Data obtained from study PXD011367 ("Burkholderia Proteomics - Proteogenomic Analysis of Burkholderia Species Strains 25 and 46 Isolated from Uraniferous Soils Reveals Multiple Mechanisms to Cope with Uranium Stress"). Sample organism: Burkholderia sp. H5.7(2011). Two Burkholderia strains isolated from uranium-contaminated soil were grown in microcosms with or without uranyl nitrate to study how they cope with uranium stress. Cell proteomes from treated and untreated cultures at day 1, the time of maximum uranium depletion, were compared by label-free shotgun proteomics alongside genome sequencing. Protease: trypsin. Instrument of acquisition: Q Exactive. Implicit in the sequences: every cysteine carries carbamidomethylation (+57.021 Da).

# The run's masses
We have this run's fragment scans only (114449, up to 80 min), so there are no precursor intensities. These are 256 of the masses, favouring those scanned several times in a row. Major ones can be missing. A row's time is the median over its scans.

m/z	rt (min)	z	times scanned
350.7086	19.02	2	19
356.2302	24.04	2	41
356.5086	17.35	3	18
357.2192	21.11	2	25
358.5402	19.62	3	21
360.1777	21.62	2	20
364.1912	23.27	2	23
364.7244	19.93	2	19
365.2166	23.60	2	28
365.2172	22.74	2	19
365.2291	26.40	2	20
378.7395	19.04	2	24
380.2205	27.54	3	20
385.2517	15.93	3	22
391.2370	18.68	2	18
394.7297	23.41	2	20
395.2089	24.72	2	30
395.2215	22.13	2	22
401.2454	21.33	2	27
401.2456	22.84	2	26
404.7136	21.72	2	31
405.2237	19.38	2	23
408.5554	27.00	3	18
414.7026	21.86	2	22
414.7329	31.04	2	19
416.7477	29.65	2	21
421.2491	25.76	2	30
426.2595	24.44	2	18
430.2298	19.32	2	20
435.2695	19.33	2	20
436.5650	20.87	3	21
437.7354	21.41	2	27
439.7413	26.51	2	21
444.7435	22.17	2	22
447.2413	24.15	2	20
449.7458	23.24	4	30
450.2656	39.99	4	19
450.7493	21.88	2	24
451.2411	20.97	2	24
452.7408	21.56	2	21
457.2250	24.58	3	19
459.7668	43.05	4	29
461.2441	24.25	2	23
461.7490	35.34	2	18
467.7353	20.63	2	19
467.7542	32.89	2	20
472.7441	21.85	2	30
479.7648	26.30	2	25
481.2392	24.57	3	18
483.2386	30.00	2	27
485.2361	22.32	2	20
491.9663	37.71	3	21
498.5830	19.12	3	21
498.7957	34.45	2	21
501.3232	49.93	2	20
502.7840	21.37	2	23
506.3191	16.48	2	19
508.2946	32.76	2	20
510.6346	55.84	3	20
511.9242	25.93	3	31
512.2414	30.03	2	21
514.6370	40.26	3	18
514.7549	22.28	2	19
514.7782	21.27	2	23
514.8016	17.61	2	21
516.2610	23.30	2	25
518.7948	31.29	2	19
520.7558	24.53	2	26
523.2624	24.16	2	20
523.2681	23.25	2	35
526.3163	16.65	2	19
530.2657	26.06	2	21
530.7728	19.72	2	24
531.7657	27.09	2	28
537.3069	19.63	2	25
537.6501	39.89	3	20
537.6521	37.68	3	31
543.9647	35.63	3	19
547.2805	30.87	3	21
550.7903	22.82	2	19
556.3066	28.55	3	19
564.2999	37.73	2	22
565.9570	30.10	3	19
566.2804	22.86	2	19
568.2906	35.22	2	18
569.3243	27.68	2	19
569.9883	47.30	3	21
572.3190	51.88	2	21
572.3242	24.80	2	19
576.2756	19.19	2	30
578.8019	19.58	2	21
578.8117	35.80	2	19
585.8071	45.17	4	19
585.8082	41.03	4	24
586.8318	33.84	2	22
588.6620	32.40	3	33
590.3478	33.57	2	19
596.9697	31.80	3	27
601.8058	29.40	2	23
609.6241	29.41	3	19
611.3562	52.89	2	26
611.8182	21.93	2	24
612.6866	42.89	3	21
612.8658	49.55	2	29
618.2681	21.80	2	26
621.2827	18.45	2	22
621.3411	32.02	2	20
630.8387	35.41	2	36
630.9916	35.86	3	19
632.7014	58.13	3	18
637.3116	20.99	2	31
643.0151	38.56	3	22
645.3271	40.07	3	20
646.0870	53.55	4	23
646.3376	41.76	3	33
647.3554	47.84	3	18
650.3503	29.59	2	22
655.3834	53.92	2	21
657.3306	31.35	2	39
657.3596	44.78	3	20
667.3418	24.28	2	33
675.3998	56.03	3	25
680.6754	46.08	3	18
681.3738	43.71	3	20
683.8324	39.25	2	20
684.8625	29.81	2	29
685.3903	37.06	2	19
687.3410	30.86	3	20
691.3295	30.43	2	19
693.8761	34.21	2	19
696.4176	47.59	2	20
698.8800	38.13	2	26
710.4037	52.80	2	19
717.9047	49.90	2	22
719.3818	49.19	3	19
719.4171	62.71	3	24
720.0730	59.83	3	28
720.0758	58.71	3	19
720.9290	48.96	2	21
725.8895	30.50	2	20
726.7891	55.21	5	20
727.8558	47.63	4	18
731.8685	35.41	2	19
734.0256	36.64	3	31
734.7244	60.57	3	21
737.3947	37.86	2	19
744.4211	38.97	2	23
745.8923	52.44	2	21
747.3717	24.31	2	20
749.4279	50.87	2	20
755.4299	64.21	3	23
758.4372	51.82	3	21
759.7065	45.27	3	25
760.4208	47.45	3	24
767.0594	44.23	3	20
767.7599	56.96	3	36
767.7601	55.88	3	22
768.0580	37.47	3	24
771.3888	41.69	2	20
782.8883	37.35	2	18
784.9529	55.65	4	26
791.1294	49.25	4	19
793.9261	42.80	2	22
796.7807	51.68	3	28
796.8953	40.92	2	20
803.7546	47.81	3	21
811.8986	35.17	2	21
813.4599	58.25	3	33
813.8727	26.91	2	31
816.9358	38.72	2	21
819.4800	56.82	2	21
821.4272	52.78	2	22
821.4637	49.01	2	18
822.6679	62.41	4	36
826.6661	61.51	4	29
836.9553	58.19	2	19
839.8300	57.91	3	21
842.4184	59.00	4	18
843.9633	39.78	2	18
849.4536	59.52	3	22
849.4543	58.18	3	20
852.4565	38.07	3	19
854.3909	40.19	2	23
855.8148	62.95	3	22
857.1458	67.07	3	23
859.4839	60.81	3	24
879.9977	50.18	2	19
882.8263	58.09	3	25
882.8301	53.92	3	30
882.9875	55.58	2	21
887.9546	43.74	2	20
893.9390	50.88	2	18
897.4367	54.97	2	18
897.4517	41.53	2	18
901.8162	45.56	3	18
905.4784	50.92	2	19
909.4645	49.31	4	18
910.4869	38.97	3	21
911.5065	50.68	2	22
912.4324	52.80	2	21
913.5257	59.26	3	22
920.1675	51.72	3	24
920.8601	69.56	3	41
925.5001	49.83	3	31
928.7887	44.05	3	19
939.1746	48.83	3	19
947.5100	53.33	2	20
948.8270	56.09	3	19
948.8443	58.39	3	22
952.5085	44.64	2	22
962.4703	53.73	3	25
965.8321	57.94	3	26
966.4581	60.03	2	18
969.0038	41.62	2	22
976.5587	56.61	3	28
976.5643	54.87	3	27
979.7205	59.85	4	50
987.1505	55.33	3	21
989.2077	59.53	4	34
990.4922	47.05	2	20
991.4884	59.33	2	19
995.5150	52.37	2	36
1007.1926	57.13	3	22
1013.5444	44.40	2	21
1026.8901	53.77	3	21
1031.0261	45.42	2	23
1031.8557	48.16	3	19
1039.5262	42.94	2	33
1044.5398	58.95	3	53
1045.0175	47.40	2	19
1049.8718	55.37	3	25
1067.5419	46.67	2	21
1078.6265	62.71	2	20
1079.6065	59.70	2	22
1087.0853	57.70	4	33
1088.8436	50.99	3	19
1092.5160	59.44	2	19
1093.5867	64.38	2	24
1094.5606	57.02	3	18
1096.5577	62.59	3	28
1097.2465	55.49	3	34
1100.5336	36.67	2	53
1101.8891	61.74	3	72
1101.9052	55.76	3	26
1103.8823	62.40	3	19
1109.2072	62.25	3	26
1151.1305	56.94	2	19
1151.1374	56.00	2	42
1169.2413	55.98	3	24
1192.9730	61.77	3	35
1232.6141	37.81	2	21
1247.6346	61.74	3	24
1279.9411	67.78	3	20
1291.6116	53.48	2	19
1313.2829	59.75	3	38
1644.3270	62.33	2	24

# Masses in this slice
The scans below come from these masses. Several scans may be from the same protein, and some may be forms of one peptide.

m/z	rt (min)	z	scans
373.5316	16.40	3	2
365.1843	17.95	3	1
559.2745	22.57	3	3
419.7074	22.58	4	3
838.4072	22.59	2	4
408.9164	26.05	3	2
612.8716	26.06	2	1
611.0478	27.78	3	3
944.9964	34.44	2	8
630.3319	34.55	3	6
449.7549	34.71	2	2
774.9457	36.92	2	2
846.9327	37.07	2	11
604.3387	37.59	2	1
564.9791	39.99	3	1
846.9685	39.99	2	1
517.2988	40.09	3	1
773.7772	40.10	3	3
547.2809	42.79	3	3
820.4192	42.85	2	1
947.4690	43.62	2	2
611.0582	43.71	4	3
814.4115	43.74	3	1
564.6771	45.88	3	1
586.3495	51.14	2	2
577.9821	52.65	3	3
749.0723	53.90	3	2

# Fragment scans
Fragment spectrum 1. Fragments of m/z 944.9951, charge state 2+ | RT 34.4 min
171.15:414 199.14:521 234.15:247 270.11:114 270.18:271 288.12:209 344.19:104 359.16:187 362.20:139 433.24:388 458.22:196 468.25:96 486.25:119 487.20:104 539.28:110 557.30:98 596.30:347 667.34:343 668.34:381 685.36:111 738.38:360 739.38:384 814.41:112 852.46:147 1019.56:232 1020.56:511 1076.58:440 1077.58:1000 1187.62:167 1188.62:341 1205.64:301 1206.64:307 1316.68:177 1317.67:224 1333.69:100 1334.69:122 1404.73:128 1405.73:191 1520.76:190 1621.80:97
Best candidate: VVATDAQQGPALAAYAQSK
Probability correct: 99%
Protein: Branched chain amino acid ABC transporter substrate-binding protein (WI38_00455, A0A103D3D0, Burkholderia ubonensis)
Identified fragments:
* 171.15 = a2
* 199.14 = b2
* 234.15 = y2
* 270.11 = internal-ATD-H2O
* 270.18 = b3
* 288.12 = internal-ATD
* 344.19 = y3-H2O
* 359.16 = internal-ATDA
* 362.20 = y3
* 433.24 = y4
* 468.25 = b5-H2O
* 486.25 = b5
* 539.28 = b6-H2O
* 557.30 = b6
* 596.30 = y5
* 667.34 = y6
* 685.36 = b7
* 738.38 = y7
* 1019.56 = y10
* 1076.58 = y11
* 1187.62 = y12-NH3

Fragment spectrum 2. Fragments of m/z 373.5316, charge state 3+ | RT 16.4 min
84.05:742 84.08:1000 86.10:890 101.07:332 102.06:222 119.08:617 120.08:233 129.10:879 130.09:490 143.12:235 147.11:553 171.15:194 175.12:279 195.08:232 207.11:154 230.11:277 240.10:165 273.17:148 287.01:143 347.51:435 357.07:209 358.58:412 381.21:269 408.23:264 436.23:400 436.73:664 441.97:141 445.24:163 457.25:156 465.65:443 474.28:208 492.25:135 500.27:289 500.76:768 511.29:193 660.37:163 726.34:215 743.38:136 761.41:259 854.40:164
Best candidate: TQQTDRIEK
Probability correct: 99%
Protein: Vanillate O-demethylase oxidoreductase VanB (WM16_04045, A0A107JG77, Burkholderia ubonensis)
Identified fragments:
* 84.05 = E-H2O immonium
* 84.08 = K-NH3 immonium
* 86.10 = L/I immonium
* 101.07 = Q immonium
* 102.06 = E immonium
* 129.10 = y1-H2O
* 130.09 = y1-NH3
* 147.11 = y1
* 230.11 = b2
* 273.17 = y4 2+
* 381.21 = y6 2+
* 436.23 = y7-H2O 2+
* 436.73 = y7-NH3 2+
* 445.24 = y7 2+
* 500.27 = y8-H2O 2+
* 500.76 = y8-NH3 2+
* 660.37 = y5
* 761.41 = y6

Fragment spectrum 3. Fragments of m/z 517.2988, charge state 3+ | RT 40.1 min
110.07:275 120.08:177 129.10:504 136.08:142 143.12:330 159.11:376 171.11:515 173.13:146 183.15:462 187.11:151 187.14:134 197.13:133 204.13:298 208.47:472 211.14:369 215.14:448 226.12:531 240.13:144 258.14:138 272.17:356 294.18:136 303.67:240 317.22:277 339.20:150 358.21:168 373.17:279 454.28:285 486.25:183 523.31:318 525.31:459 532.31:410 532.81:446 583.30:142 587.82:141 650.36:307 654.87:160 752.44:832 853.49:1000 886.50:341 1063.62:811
Best candidate: IGSVEPLTGGIAHLGK as its M+1 isotope
Probability correct: 99%
Protein: Branched chain amino acid ABC transporter substrate-binding protein (WI38_00455, A0A103D3D0, Burkholderia ubonensis)
Identified fragments:
* 110.07 = H immonium
* 129.10 = y1-H2O
* 143.12 = a2
* 159.11 = y3 2+
* 171.11 = b2
* 183.15 = internal-PL-CO
* 187.11 = y2-NH3
* 187.14 = internal-LT-CO
* 197.13 = internal-LT-H2O
* 204.13 = y2
* 211.14 = internal-PL
* 215.14 = internal-LT
* 240.13 = b3-H2O
* 258.14 = b3
* 317.22 = y3
* 339.20 = b4-H2O
* 454.28 = y4
* 486.25 = b5
* 523.31 = y11-H2O 2+
* 525.31 = y5
* 532.31 = y11 2+
* 532.81 = y11 2+ isotope
* 583.30 = b6
* 752.44 = y8
* 853.49 = y9
* 1063.62 = y11

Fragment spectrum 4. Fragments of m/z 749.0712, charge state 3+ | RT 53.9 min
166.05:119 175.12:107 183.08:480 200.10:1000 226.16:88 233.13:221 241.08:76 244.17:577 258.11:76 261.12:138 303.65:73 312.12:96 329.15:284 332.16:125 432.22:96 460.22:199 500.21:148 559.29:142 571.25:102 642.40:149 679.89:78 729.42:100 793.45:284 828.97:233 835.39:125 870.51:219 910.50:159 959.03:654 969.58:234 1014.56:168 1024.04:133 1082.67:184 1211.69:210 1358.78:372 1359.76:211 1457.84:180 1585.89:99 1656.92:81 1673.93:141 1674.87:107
Best candidate: AQEPYAGVVFEIVVDRVEPK
Probability correct: 90%
Protein: Vanillate O-demethylase oxidoreductase VanB (WM16_04045, A0A107JG77, Burkholderia ubonensis)
Identified fragments:
* 183.08 = b2-NH3
* 200.10 = b2
* 226.16 = y2-H2O
* 233.13 = internal-PY-CO
* 244.17 = y2
* 258.11 = internal-QE
* 261.12 = internal-PY
* 312.12 = b3-NH3
* 329.15 = b3
* 332.16 = internal-PYA
* 571.25 = b5-H2O
* 793.45 = y14 2+
* 828.97 = y15 2+
* 910.50 = y16 2+
* 959.03 = y17 2+
* 1014.56 = y18-H2O 2+
* 1585.89 = y14
* 1656.92 = y15

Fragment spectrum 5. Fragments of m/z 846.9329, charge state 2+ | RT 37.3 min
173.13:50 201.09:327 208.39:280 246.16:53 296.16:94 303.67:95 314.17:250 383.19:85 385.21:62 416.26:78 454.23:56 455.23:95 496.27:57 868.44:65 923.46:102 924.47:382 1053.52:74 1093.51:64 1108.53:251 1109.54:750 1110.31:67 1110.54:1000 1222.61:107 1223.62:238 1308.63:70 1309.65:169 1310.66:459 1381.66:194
Best candidate: no peptide assigned

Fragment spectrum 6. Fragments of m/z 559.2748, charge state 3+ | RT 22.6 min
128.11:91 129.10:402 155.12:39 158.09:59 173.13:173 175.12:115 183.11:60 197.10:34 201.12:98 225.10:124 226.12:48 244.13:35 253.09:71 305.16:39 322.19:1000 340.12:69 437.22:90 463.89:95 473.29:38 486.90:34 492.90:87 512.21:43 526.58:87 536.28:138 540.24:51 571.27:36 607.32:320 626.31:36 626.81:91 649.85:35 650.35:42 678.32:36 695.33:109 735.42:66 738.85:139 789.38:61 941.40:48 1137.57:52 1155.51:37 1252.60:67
Best candidate: VTSHDATNDKAVDFR
Probability correct: 99%
Protein: Branched chain amino acid ABC transporter substrate-binding protein (WI38_00455, A0A103D3D0, Burkholderia ubonensis)
Identified fragments:
* 158.09 = y1-NH3
* 173.13 = a2
* 175.12 = y1
* 183.11 = b2-H2O
* 197.10 = internal-SH-CO
* 201.12 = b2
* 225.10 = internal-SH
* 244.13 = internal-DK
* 253.09 = internal-HD
* 305.16 = y2-NH3
* 322.19 = y2
* 340.12 = internal-SHD
* 437.22 = y3
* 536.28 = y4
* 540.24 = b5
* 607.32 = y5
* 626.31 = y11 2+
* 735.42 = y6
* 941.40 = b9

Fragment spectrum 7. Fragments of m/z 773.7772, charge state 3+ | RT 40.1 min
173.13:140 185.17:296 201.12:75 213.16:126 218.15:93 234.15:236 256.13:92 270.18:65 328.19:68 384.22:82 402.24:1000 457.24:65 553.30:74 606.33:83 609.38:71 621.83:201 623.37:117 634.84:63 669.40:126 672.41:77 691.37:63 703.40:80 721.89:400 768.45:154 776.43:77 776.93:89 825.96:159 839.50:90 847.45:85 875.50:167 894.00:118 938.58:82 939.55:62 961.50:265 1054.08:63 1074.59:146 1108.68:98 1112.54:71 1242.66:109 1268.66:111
Best candidate: LVDNKVVAVIGHLNSGTSIPASK
Probability correct: 99%
Protein: a variant or close relative of Branched chain amino acid ABC transporter substrate-binding protein (WI38_00455, A0A103D3D0, Burkholderia ubonensis)
Identified fragments:
* 173.13 = internal-SI-CO
* 185.17 = a2
* 201.12 = internal-SI
* 213.16 = b2
* 234.15 = y2
* 256.13 = internal-PAS
* 270.18 = internal-VVA
* 328.19 = b3
* 384.22 = y4-H2O
* 402.24 = y4
* 457.24 = internal-VDNK
* 553.30 = b5-NH3
* 606.33 = y12 2+
* 623.37 = b12 2+
* 634.84 = y13 2+
* 669.40 = b6
* 691.37 = y14 2+
* 703.40 = y7
* 776.43 = y16 2+
* 776.93 = y16 2+ isotope
* 825.96 = y17 2+
* 839.50 = b8
* 847.45 = y9
* 875.50 = y18 2+
* 894.00 = b18-H2O 2+
* 938.58 = b9
* 939.55 = y19 2+
* 961.50 = y10
* 1054.08 = y21 2+
* 1074.59 = y11
* 1108.68 = b11
* 1268.66 = y13

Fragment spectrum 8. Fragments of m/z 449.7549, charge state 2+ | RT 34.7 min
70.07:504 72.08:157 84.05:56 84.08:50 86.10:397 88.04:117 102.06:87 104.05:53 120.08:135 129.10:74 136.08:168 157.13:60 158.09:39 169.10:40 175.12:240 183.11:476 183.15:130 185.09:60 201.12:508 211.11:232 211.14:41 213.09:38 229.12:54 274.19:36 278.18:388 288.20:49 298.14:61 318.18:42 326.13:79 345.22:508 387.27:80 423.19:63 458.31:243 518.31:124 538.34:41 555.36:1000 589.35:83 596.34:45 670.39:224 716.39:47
Best candidate: EVDPLGLR
Probability correct: 98%
Protein: Polyphosphate kinase (BW685_15820, A0A1R1JB17, Burkholderia ubonensis)
Identified fragments:
* 70.07 = P immonium
* 72.08 = V immonium
* 84.05 = E-H2O immonium
* 86.10 = L/I immonium
* 88.04 = D immonium
* 102.06 = a1
* 158.09 = y1-NH3
* 175.12 = y1
* 183.15 = internal-PL-CO
* 185.09 = internal-DP-CO
* 201.12 = a2
* 211.11 = b2-H2O
* 211.14 = internal-PL
* 213.09 = internal-DP
* 229.12 = b2
* 278.18 = y5 2+
* 288.20 = y2
* 326.13 = b3-H2O
* 345.22 = y3
* 423.19 = b4-H2O
* 458.31 = y4
* 538.34 = y5-NH3
* 555.36 = y5
* 670.39 = y6

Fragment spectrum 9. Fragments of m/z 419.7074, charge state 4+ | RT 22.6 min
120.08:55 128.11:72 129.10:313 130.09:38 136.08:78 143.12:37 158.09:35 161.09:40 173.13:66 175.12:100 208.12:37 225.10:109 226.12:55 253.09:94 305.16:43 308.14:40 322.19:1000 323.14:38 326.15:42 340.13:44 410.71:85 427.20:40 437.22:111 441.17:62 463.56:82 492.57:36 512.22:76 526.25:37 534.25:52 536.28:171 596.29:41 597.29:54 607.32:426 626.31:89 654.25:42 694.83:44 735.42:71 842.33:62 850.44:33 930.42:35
Same neutral mass as scan 6, in a different charge state and at about the same time. Shared peaks include that scan's y1, y2, y3, y4, y5, y6 and y11 2+.
Best candidate: VTSHDATNDKAVDFR
Probability correct: 99%
Protein: Branched chain amino acid ABC transporter substrate-binding protein (WI38_00455, A0A103D3D0, Burkholderia ubonensis)
Identified fragments:
* 120.08 = F immonium
* 158.09 = y1-NH3
* 173.13 = a2
* 175.12 = y1
* 225.10 = internal-SH
* 253.09 = internal-HD
* 305.16 = y2-NH3
* 308.14 = internal-TSH-H2O
* 322.19 = y2
* 326.15 = internal-TSH
* 340.13 = internal-SHD
* 437.22 = y3
* 441.17 = internal-TSHD
* 463.56 = y12 3+
* 492.57 = y13 3+
* 526.25 = y14 3+
* 536.28 = y4
* 607.32 = y5
* 626.31 = y11 2+
* 694.83 = y12 2+
* 735.42 = y6
* 850.44 = y7

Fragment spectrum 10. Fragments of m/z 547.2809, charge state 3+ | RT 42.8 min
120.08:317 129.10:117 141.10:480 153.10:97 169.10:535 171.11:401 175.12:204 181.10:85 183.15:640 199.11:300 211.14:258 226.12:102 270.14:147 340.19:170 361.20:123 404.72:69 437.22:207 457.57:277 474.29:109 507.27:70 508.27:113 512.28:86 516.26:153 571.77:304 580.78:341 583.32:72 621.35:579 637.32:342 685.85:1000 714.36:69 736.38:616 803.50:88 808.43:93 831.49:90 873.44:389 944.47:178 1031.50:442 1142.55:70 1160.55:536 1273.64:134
Best candidate: no peptide assigned

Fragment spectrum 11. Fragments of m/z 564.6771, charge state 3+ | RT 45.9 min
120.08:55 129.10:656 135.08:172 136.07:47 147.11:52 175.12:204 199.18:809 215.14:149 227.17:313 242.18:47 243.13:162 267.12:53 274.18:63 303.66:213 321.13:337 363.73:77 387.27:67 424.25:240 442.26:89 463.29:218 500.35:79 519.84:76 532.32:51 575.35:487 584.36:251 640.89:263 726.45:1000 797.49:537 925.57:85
Best candidate: unassigned

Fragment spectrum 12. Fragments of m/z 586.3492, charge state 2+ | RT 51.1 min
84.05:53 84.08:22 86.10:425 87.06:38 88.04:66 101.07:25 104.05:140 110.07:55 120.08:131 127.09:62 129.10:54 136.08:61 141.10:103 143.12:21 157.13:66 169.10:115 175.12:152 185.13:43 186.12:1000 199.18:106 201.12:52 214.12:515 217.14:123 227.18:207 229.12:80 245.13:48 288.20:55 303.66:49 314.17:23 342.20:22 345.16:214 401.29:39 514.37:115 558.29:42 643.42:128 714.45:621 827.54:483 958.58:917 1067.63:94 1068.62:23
Best candidate: NVMIAELLLR
Probability correct: 99%
Protein: Polyphosphate kinase (BW685_15820, A0A1R1JB17, Burkholderia ubonensis)
Identified fragments:
* 84.05 = E-H2O immonium
* 86.10 = L/I immonium
* 87.06 = a1
* 104.05 = M immonium
* 157.13 = internal-IA-CO
* 175.12 = y1
* 185.13 = internal-IA
* 186.12 = a2
* 199.18 = internal-LL-CO
* 214.12 = b2
* 217.14 = internal-MI-CO
* 227.18 = internal-LL
* 245.13 = internal-MI
* 288.20 = y2
* 314.17 = internal-IAE
* 345.16 = b3
* 401.29 = y3
* 514.37 = y4
* 643.42 = y5
* 714.45 = y6
* 827.54 = y7
* 958.58 = y8

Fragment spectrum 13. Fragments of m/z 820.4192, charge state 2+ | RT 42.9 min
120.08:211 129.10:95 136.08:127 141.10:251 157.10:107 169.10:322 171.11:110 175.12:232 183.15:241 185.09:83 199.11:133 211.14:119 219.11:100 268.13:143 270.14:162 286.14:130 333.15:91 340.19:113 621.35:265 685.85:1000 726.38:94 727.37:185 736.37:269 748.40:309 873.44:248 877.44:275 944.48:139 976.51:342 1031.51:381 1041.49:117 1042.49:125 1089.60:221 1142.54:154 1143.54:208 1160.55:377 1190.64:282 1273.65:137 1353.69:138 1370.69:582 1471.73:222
Best candidate: no reliable match

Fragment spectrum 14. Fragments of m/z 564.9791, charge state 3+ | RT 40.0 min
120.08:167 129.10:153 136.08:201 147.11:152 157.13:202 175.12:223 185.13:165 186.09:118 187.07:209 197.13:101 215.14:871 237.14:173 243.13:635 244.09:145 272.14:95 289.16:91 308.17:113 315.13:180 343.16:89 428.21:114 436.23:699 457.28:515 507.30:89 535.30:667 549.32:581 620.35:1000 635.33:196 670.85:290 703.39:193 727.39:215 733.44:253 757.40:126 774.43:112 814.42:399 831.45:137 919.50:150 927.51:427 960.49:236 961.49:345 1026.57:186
Best candidate: VHAQVPAAGELAIFNR
Probability correct: 99%
Protein: Polyphosphate kinase (BW685_15820, A0A1R1JB17, Burkholderia ubonensis)
Identified fragments:
* 120.08 = F immonium
* 157.13 = internal-LA-CO
* 175.12 = y1
* 185.13 = internal-LA
* 187.07 = internal-GE
* 197.13 = internal-VP
* 215.14 = internal-EL-CO
* 237.14 = b2
* 243.13 = internal-EL
* 272.14 = y2-NH3
* 289.16 = y2
* 308.17 = b3
* 436.23 = b4
* 507.30 = a5
* 535.30 = b5
* 549.32 = y4
* 620.35 = y5
* 703.39 = b7
* 733.44 = y6
* 757.40 = b8-NH3
* 774.43 = b8
* 814.42 = b9-NH3
* 831.45 = b9
* 919.50 = y8
* 960.49 = b10

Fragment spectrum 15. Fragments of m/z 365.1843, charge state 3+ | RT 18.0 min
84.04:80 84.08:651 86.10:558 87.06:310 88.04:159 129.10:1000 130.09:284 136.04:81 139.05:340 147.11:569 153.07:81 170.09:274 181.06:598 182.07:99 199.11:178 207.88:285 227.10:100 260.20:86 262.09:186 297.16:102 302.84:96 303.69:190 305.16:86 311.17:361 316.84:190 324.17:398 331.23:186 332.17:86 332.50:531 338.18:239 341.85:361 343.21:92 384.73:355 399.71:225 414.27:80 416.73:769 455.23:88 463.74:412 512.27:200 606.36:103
Best candidate: NM[Oxidation]PEKM[Oxidation]AIK
Probability correct: 99%
Protein: Large ribosomal subunit protein bL33 (rpmG, A0A081V2P5, Burkholderia cepacia)
Identified fragments:
* 84.04 = E-H2O immonium
* 84.08 = K-NH3 immonium
* 86.10 = L/I immonium
* 87.06 = a1
* 129.10 = y1-H2O
* 130.09 = y1-NH3
* 147.11 = y1
* 260.20 = y2
* 262.09 = b2
* 303.69 = y5 2+
* 331.23 = y3
* 384.73 = y7-CH4SO 2+
* 414.27 = y4-CH4SO
* 416.73 = y7 2+
* 606.36 = y5

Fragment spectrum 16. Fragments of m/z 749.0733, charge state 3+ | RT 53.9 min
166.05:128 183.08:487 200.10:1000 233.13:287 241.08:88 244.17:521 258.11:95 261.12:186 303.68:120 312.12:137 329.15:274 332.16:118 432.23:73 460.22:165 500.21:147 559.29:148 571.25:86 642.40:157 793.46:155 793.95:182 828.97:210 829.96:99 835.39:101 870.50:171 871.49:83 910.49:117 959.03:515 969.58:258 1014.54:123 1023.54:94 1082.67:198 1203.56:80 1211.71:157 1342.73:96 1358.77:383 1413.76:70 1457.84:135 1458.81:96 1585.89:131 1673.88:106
The same precursor as scan 4 and at about the same time. Shared peaks include that scan's b2, b3, y2, y14, y14 2+, y15 2+, y16 2+ and y17 2+.
Best candidate: AQEPYAGVVFEIVVDRVEPK
Probability correct: 90%
Protein: Vanillate O-demethylase oxidoreductase VanB (WM16_04045, A0A107JG77, Burkholderia ubonensis)
Identified fragments:
* 183.08 = b2-NH3
* 200.10 = b2
* 233.13 = internal-PY-CO
* 244.17 = y2
* 258.11 = internal-QE
* 261.12 = internal-PY
* 312.12 = b3-NH3
* 329.15 = b3
* 332.16 = internal-PYA
* 571.25 = b5-H2O
* 793.46 = y14 2+
* 828.97 = y15 2+
* 910.49 = y16 2+
* 959.03 = y17 2+
* 1014.54 = y18-H2O 2+
* 1585.89 = y14

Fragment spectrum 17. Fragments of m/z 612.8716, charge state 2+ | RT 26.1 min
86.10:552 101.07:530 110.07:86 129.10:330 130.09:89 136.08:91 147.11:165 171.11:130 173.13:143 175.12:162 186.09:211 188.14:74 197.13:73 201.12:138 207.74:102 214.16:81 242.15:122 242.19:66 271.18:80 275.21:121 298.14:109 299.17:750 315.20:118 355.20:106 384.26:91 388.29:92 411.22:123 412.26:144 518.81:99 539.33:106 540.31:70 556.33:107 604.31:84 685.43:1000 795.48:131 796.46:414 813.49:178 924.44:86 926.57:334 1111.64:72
Best candidate: LGQIQPAELKK
Probability correct: 99%
Protein: TlpA family protein disulfide reductase (E3D37_24745, A0AAX2RI87, Burkholderia cepacia)
Identified fragments:
* 86.10 = L/I immonium
* 101.07 = Q immonium
* 129.10 = y1-H2O
* 130.09 = y1-NH3
* 147.11 = y1
* 171.11 = b2
* 186.09 = internal-GQ
* 214.16 = internal-QI-CO
* 242.15 = internal-QI
* 242.19 = internal-LK
* 271.18 = a3
* 275.21 = y2
* 298.14 = internal-PAE
* 299.17 = b3
* 384.26 = a4
* 388.29 = y3
* 411.22 = internal-PAEL
* 412.26 = b4
* 518.81 = y9-H2O 2+
* 540.31 = b5
* 556.33 = y10 2+
* 685.43 = y6
* 795.48 = y7-H2O
* 796.46 = y7-NH3
* 813.49 = y7
* 926.57 = y8
* 1111.64 = y10

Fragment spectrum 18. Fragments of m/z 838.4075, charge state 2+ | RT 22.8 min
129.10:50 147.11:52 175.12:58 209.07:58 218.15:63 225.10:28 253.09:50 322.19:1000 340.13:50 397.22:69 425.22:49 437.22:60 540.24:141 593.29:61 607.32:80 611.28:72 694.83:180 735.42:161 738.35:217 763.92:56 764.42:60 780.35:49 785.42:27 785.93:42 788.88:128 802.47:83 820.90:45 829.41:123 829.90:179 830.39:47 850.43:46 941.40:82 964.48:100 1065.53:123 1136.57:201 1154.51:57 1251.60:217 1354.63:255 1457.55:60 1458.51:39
The same neutral mass as scan 9, at another charge and at about the same time. Shared peaks include that scan's y1, y2, y3, y5, y6, y7 and y12 2+.
Best candidate: VTSHDATNDKAVDFR
Probability correct: 99%
Protein: Branched chain amino acid ABC transporter substrate-binding protein (WI38_00455, A0A103D3D0, Burkholderia ubonensis)
Identified fragments:
* 175.12 = y1
* 225.10 = internal-SH
* 253.09 = internal-HD
* 322.19 = y2
* 340.13 = internal-SHD
* 397.22 = a4
* 425.22 = b4
* 437.22 = y3
* 540.24 = b5
* 607.32 = y5
* 611.28 = b6
* 694.83 = y12 2+
* 735.42 = y6
* 738.35 = y13 2+
* 788.88 = y14 2+
* 829.41 = prec-H2O 2+
* 829.90 = prec-NH3 2+
* 850.43 = y7
* 941.40 = b9
* 964.48 = y8
* 1065.53 = y9
* 1136.57 = y10
* 1251.60 = y11
* 1354.63 = b13

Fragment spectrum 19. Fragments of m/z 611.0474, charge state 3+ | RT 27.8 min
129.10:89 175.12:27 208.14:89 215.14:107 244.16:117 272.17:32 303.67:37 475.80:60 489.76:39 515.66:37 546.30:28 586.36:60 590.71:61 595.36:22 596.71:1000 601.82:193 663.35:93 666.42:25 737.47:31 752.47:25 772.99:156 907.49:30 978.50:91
Best candidate: unidentified

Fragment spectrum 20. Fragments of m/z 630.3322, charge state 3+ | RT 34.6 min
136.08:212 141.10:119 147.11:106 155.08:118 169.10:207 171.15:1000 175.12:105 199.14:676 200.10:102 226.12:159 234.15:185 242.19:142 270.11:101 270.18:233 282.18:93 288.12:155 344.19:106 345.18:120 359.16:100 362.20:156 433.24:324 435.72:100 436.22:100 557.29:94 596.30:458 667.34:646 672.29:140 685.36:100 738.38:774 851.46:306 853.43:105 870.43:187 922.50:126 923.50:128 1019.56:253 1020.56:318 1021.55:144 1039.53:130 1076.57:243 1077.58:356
The same neutral mass as scan 1, at another charge and at about the same time. Recurring here: that scan's y2, y3, y4, y5, y6, y7, y10 and y11.
Best candidate: VVATDAQQGPALAAYAQSK
Probability correct: 99%
Protein: Branched chain amino acid ABC transporter substrate-binding protein (WI38_00455, A0A103D3D0, Burkholderia ubonensis)
Identified fragments:
* 136.08 = Y immonium
* 141.10 = internal-PA-CO
* 147.11 = y1
* 155.08 = internal-GP
* 169.10 = internal-PA
* 171.15 = a2
* 199.14 = b2
* 200.10 = internal-AQ
* 226.12 = internal-GPA
* 234.15 = y2
* 242.19 = a3
* 270.11 = internal-ATD-H2O
* 270.18 = b3
* 282.18 = internal-PAL
* 288.12 = internal-ATD
* 344.19 = y3-H2O
* 345.18 = y3-NH3
* 359.16 = internal-ATDA
* 362.20 = y3
* 433.24 = y4
* 557.29 = b6
* 596.30 = y5
* 667.34 = y6
* 685.36 = b7
* 738.38 = y7
* 851.46 = y8
* 870.43 = b9
* 922.50 = y9
* 923.50 = y9 isotope
* 1019.56 = y10
* 1020.56 = y10 isotope
* 1076.57 = y11

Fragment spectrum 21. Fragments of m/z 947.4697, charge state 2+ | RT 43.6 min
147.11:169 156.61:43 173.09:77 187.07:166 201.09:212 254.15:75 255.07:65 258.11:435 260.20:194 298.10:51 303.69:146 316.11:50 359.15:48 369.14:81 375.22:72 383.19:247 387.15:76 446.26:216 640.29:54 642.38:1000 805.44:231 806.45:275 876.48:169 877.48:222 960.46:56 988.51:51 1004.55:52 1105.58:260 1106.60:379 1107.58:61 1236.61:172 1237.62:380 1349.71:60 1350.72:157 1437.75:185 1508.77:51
Best candidate: unknown

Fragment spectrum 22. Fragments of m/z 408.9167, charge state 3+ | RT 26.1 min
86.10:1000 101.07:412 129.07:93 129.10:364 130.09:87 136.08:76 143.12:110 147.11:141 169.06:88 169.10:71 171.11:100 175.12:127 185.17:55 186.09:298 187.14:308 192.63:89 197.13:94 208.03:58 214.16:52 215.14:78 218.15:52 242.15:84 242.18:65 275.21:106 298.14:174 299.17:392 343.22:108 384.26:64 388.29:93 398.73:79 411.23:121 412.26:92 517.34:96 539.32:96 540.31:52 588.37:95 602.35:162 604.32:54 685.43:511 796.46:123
The same neutral mass as scan 17, at another charge and at about the same time. Shared peaks include that scan's b2, b3, b4, b5, y1, y2, y3 and y6.
Best candidate: LGQIQPAELKK
Probability correct: 99%
Protein: TlpA family protein disulfide reductase (E3D37_24745, A0AAX2RI87, Burkholderia cepacia)
Identified fragments:
* 86.10 = L/I immonium
* 101.07 = Q immonium
* 129.10 = y1-H2O
* 130.09 = y1-NH3
* 143.12 = a2
* 147.11 = y1
* 169.10 = internal-PA
* 171.11 = b2
* 186.09 = internal-GQ
* 214.16 = internal-QI-CO
* 242.15 = internal-QI
* 242.18 = internal-LK
* 275.21 = y2
* 298.14 = internal-PAE
* 299.17 = b3
* 343.22 = y6 2+
* 384.26 = a4
* 388.29 = y3
* 398.73 = y7-NH3 2+
* 411.23 = internal-PAEL
* 412.26 = b4
* 517.34 = y4
* 539.32 = internal-PAELK
* 540.31 = b5
* 588.37 = y5
* 685.43 = y6
* 796.46 = y7-NH3

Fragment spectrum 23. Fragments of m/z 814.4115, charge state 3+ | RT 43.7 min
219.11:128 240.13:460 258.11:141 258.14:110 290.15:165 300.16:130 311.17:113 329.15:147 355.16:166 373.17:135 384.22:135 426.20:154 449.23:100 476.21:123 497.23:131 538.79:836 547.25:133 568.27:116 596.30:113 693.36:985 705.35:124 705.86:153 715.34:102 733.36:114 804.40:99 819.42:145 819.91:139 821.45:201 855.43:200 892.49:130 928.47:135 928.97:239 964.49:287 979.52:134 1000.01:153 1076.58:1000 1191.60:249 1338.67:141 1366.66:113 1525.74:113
Best candidate: EKDAAAFALDAFDPSAKPFSSGAK
Probability correct: 99%
Protein: Polyphosphate kinase (BW685_15820, A0A1R1JB17, Burkholderia ubonensis)
Identified fragments:
* 219.11 = internal-AF
* 240.13 = b2-H2O
* 258.11 = internal-DAA
* 258.14 = b2
* 290.15 = internal-AAF
* 300.16 = internal-ALD
* 329.15 = internal-DAAA
* 355.16 = b3-H2O
* 373.17 = b3
* 384.22 = internal-PSAK
* 426.20 = b4-H2O
* 449.23 = y5
* 476.21 = internal-PFSSG
* 497.23 = b5-H2O
* 538.79 = y11 2+
* 547.25 = internal-PFSSGA
* 568.27 = b6-H2O
* 596.30 = y6
* 693.36 = y7
* 705.35 = y14 2+
* 705.86 = y14 2+ isotope
* 715.34 = b7-H2O
* 733.36 = b7
* 819.42 = y16 2+
* 821.45 = y8
* 892.49 = y9
* 928.47 = y18 2+
* 928.97 = y18 2+ isotope
* 979.52 = y10
* 1076.58 = y11
* 1191.60 = y12
* 1338.67 = y13

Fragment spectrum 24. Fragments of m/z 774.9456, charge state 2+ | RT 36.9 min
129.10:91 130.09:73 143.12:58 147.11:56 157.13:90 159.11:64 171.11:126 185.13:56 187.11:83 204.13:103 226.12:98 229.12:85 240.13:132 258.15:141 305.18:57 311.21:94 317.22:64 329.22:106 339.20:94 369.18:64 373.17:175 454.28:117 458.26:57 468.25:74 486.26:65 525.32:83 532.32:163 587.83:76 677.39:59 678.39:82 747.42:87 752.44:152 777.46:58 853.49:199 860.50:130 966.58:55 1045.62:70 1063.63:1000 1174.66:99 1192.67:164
Best candidate: IGSVEPLTGGIAHLGK
Probability correct: 99%
Protein: Branched chain amino acid ABC transporter substrate-binding protein (WI38_00455, A0A103D3D0, Burkholderia ubonensis)
Identified fragments:
* 129.10 = y1-H2O
* 130.09 = y1-NH3
* 143.12 = a2
* 147.11 = y1
* 157.13 = internal-IA-CO
* 171.11 = b2
* 185.13 = internal-IA
* 187.11 = y2-NH3
* 204.13 = y2
* 229.12 = internal-VE
* 240.13 = b3-H2O
* 258.15 = b3
* 317.22 = y3
* 339.20 = b4-H2O
* 373.17 = internal-GSVE
* 454.28 = y4
* 458.26 = a5
* 468.25 = b5-H2O
* 486.26 = b5
* 525.32 = y5
* 532.32 = y11 2+
* 587.83 = y12-H2O 2+
* 678.39 = b7-H2O
* 752.44 = y8
* 853.49 = y9
* 966.58 = y10
* 1045.62 = y11-H2O
* 1063.63 = y11
* 1174.66 = y12-H2O
* 1192.67 = y12

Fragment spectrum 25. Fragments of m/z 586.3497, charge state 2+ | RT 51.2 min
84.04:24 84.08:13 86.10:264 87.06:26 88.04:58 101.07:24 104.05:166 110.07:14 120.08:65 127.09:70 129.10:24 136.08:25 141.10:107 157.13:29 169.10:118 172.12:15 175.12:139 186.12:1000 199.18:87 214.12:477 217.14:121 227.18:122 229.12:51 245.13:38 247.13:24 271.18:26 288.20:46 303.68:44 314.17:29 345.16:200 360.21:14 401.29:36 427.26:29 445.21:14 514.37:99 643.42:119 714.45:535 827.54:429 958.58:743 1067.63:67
Same precursor as scan 12 and at about the same time. The peaks in common include scan 12's y1, y2, y3, y4, y5, y6, y7 and y8.
Best candidate: NVMIAELLLR
Probability correct: 99%
Protein: Polyphosphate kinase (BW685_15820, A0A1R1JB17, Burkholderia ubonensis)
Identified fragments:
* 84.04 = E-H2O immonium
* 86.10 = L/I immonium
* 87.06 = a1
* 104.05 = M immonium
* 175.12 = y1
* 186.12 = a2
* 199.18 = internal-LL-CO
* 214.12 = b2
* 217.14 = internal-MI-CO
* 227.18 = internal-LL
* 245.13 = internal-MI
* 271.18 = y2-NH3
* 288.20 = y2
* 314.17 = internal-IAE
* 345.16 = b3
* 401.29 = y3
* 427.26 = internal-IAEL
* 445.21 = internal-MIAE
* 514.37 = y4
* 643.42 = y5
* 714.45 = y6
* 827.54 = y7
* 958.58 = y8

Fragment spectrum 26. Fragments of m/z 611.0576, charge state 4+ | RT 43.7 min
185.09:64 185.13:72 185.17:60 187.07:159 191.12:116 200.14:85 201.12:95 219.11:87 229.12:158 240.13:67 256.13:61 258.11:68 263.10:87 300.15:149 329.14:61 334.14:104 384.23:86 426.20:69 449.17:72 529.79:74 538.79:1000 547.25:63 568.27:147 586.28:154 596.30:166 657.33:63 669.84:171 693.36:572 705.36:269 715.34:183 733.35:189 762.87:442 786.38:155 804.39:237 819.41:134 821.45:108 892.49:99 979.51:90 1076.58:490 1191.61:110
The same neutral mass as scan 23, in a different charge state and at about the same time. Recurring here: that scan's y8, y9, y10, y11, y11 2+, y12, y14 2+ and y16 2+.
Best candidate: EKDAAAFALDAFDPSAKPFSSGAK
Probability correct: 99%
Protein: Polyphosphate kinase (BW685_15820, A0A1R1JB17, Burkholderia ubonensis)
Identified fragments:
* 185.09 = internal-PS
* 185.13 = internal-AL
* 187.07 = internal-DA
* 191.12 = internal-AF-CO
* 200.14 = y2-H2O
* 201.12 = y2-NH3
* 219.11 = internal-AF
* 229.12 = internal-LD
* 240.13 = b2-H2O
* 256.13 = internal-PSA
* 258.11 = internal-DAA
* 263.10 = internal-FD
* 300.15 = internal-ALD
* 329.14 = internal-DAAA
* 334.14 = internal-DAF
* 384.23 = internal-PSAK
* 426.20 = b4-H2O
* 449.17 = internal-DAFD
* 529.79 = y11-H2O 2+
* 538.79 = y11 2+
* 547.25 = internal-PFSSGA
* 568.27 = b6-H2O
* 586.28 = b6
* 596.30 = y6
* 669.84 = y13 2+
* 693.36 = y7
* 705.36 = y14 2+
* 715.34 = b7-H2O
* 733.35 = b7
* 762.87 = y15 2+
* 786.38 = b8-H2O
* 804.39 = b8
* 819.41 = y16 2+
* 821.45 = y8
* 892.49 = y9
* 979.51 = y10
* 1076.58 = y11
* 1191.61 = y12

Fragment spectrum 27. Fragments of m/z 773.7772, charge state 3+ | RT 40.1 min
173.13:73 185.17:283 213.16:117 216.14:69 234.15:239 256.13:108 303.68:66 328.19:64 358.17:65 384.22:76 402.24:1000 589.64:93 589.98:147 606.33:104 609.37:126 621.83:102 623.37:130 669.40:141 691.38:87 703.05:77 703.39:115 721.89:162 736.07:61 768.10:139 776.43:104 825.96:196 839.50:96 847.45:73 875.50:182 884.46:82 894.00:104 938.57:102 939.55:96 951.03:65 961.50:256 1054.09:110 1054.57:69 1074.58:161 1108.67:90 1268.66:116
The same precursor as scan 7 and at about the same time. Recurring here: that scan's y12 2+, y13, y14 2+, y16 2+, y17 2+, y18 2+, y19 2+ and y21 2+.
Best candidate: LVDNKVVAVIGHLNSGTSIPASK
Probability correct: 99%
Protein: a variant or close relative of Branched chain amino acid ABC transporter substrate-binding protein (WI38_00455, A0A103D3D0, Burkholderia ubonensis)
Identified fragments:
* 185.17 = a2
* 213.16 = b2
* 216.14 = y2-H2O
* 234.15 = y2
* 256.13 = internal-PAS
* 328.19 = b3
* 358.17 = internal-DNK
* 384.22 = y4-H2O
* 402.24 = y4
* 606.33 = y12 2+
* 623.37 = b12 2+
* 669.40 = b6
* 691.38 = y14 2+
* 703.05 = y21 3+
* 703.39 = y21 3+ isotope
* 736.07 = y22 3+
* 768.10 = prec-NH3 3+
* 776.43 = y16 2+
* 825.96 = y17 2+
* 839.50 = b8
* 847.45 = y9
* 875.50 = y18 2+
* 894.00 = b18-H2O 2+
* 938.57 = b9
* 939.55 = y19 2+
* 951.03 = b19-NH3 2+
* 961.50 = y10
* 1054.09 = y21 2+
* 1074.58 = y11
* 1108.67 = b11
* 1268.66 = y13

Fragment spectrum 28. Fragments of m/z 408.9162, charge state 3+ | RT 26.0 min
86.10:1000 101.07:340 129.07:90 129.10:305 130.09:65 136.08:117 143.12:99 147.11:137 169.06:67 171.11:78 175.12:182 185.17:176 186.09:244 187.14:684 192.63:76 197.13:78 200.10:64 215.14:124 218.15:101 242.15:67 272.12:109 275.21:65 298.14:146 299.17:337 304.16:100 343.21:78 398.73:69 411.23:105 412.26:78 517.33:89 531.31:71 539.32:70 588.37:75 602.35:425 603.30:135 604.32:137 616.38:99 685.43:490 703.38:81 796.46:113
The same precursor as scan 22 and at about the same time. The peaks in common include scan 22's b3, b4, y1, y2, y4, y5, y6 and y6 2+.
Best candidate: LGQIQPAELKK
Probability correct: 99%
Protein: TlpA family protein disulfide reductase (E3D37_24745, A0AAX2RI87, Burkholderia cepacia)
Identified fragments:
* 86.10 = L/I immonium
* 101.07 = Q immonium
* 129.10 = y1-H2O
* 130.09 = y1-NH3
* 143.12 = a2
* 147.11 = y1
* 171.11 = b2
* 275.21 = y2
* 298.14 = internal-PAE
* 299.17 = b3
* 343.21 = y6 2+
* 398.73 = y7-NH3 2+
* 411.23 = internal-PAEL
* 412.26 = b4
* 517.33 = y4
* 588.37 = y5
* 685.43 = y6
* 796.46 = y7-NH3

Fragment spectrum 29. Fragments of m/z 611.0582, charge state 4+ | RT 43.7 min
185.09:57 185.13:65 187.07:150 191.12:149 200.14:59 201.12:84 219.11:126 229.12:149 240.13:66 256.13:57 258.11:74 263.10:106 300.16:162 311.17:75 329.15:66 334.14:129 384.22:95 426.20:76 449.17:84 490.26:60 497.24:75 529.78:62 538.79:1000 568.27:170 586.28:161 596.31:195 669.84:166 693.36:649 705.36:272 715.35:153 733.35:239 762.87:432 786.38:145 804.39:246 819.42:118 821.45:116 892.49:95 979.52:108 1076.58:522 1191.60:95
Same precursor as scan 26 and at about the same time. Shared peaks include scan 26's y10, y11, y11 2+, y12, y13 2+, y14 2+, y15 2+ and y16 2+.
Best candidate: EKDAAAFALDAFDPSAKPFSSGAK
Probability correct: 99%
Protein: Polyphosphate kinase (BW685_15820, A0A1R1JB17, Burkholderia ubonensis)
Identified fragments:
* 185.09 = internal-PS
* 185.13 = internal-AL
* 187.07 = internal-DA
* 191.12 = internal-AF-CO
* 200.14 = y2-H2O
* 201.12 = y2-NH3
* 219.11 = internal-AF
* 229.12 = internal-LD
* 240.13 = b2-H2O
* 256.13 = internal-PSA
* 258.11 = internal-DAA
* 263.10 = internal-FD
* 300.16 = internal-ALD
* 329.15 = internal-DAAA
* 334.14 = internal-DAF
* 384.22 = internal-PSAK
* 426.20 = b4-H2O
* 449.17 = internal-DAFD
* 490.26 = y10 2+
* 497.24 = b5-H2O
* 529.78 = y11-H2O 2+
* 538.79 = y11 2+
* 568.27 = b6-H2O
* 586.28 = b6
* 596.31 = y6
* 669.84 = y13 2+
* 693.36 = y7
* 705.36 = y14 2+
* 715.35 = b7-H2O
* 733.35 = b7
* 762.87 = y15 2+
* 786.38 = b8-H2O
* 804.39 = b8
* 819.42 = y16 2+
* 821.45 = y8
* 892.49 = y9
* 979.52 = y10
* 1076.58 = y11
* 1191.60 = y12

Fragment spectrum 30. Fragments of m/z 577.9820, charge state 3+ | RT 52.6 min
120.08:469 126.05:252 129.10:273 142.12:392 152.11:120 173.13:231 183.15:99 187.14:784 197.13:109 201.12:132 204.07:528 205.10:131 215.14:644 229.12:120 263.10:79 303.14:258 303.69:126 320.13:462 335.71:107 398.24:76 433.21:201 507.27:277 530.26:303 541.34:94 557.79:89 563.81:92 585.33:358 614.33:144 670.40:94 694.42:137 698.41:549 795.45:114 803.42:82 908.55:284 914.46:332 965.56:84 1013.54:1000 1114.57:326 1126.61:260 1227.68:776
Best candidate: none found

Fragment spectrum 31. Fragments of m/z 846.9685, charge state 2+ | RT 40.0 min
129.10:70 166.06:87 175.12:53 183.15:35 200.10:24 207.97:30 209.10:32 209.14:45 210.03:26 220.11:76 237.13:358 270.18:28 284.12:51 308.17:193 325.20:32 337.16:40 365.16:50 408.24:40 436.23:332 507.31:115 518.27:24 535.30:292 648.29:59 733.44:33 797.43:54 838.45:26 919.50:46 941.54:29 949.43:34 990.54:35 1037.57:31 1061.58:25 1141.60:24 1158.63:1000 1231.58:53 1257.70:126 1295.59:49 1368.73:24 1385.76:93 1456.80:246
Same neutral mass as scan 14, in a different charge state and at about the same time. The peaks in common include scan 14's b2, b3, b4, b5, y1, y6 and y8.
Best candidate: VHAQVPAAGELAIFNR
Probability correct: 99%
Protein: Polyphosphate kinase (BW685_15820, A0A1R1JB17, Burkholderia ubonensis)
Identified fragments:
* 175.12 = y1
* 200.10 = internal-AQ
* 209.10 = internal-HA
* 209.14 = a2
* 237.13 = b2
* 308.17 = b3
* 337.16 = internal-HAQ
* 408.24 = a4
* 436.23 = b4
* 507.31 = a5
* 518.27 = b5-NH3
* 535.30 = b5
* 733.44 = y6
* 797.43 = y15 2+
* 838.45 = prec-NH3 2+
* 919.50 = y8
* 990.54 = y9
* 1061.58 = y10
* 1141.60 = y11-NH3
* 1158.63 = y11
* 1257.70 = b13
* 1368.73 = y13-NH3
* 1385.76 = y13
* 1456.80 = y14

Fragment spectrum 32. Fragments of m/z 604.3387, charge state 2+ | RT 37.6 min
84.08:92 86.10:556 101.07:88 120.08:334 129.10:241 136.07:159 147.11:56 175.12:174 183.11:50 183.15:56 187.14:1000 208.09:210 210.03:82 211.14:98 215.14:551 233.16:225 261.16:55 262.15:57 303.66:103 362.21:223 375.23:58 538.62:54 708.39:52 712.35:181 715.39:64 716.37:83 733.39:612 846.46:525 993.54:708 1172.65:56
Best candidate: no confident match

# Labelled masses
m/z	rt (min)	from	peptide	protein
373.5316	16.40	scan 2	TQQTDRIEK	Vanillate O-demethylase oxidoreductase VanB (A0A107JG77)
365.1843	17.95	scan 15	NM[Oxidation]PEKM[Oxidation]AIK	rpmG
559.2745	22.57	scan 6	VTSHDATNDKAVDFR	Branched chain amino acid ABC transporter substrate-binding protein (A0A103D3D0)
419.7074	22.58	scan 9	VTSHDATNDKAVDFR	Branched chain amino acid ABC transporter substrate-binding protein (A0A103D3D0)
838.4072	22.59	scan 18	VTSHDATNDKAVDFR	Branched chain amino acid ABC transporter substrate-binding protein (A0A103D3D0)
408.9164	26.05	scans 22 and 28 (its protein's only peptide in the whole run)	LGQIQPAELKK	TlpA family protein disulfide reductase (A0AAX2RI87) (rests on one peptide)
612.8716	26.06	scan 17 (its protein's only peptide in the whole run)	LGQIQPAELKK	TlpA family protein disulfide reductase (A0AAX2RI87) (rests on one peptide)
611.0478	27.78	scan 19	not assigned	-
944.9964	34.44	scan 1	VVATDAQQGPALAAYAQSK	Branched chain amino acid ABC transporter substrate-binding protein (A0A103D3D0)
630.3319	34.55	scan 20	VVATDAQQGPALAAYAQSK	Branched chain amino acid ABC transporter substrate-binding protein (A0A103D3D0)
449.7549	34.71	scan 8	EVDPLGLR	Polyphosphate kinase (A0A1R1JB17)
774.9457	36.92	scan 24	IGSVEPLTGGIAHLGK	Branched chain amino acid ABC transporter substrate-binding protein (A0A103D3D0)
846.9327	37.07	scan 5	not assigned	-
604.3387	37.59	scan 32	not assigned	-
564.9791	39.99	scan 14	VHAQVPAAGELAIFNR	Polyphosphate kinase (A0A1R1JB17)
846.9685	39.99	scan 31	VHAQVPAAGELAIFNR	Polyphosphate kinase (A0A1R1JB17)
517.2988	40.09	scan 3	IGSVEPLTGGIAHLGK as its M+1 isotope	Branched chain amino acid ABC transporter substrate-binding protein (A0A103D3D0)
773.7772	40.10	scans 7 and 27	LVDNKVVAVIGHLNSGTSIPASK	a variant or close relative of Branched chain amino acid ABC transporter substrate-binding protein (A0A103D3D0)
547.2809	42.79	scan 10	not assigned	-
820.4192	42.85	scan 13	not assigned	-
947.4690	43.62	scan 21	not assigned	-
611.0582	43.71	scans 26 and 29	EKDAAAFALDAFDPSAKPFSSGAK	Polyphosphate kinase (A0A1R1JB17)
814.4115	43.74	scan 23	EKDAAAFALDAFDPSAKPFSSGAK	Polyphosphate kinase (A0A1R1JB17)
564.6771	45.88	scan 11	not assigned	-
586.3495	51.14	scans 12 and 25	NVMIAELLLR	Polyphosphate kinase (A0A1R1JB17)
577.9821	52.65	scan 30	not assigned	-
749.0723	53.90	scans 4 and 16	AQEPYAGVVFEIVVDRVEPK	Vanillate O-demethylase oxidoreductase VanB (A0A107JG77)

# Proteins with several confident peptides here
- Scans 1, 3, 6, 7, 9, 18, 20, 24 and 27: 4 peptides of Branched chain amino acid ABC transporter substrate-binding protein (WI38_00455, A0A103D3D0, Burkholderia ubonensis) or of its close relatives.
- Scans 2, 4 and 16: 2 peptides of Vanillate O-demethylase oxidoreductase VanB (WM16_04045, A0A107JG77, Burkholderia ubonensis). These scans cover residues 2-10 and 65-84 of its 164 residues.
- Scans 8, 12, 14, 23, 25, 26, 29 and 31: 4 peptides of Polyphosphate kinase (BW685_15820, A0A1R1JB17, Burkholderia ubonensis). These scans cover residues 18-41, 92-99, 119-134 and 248-257 of its 279 residues.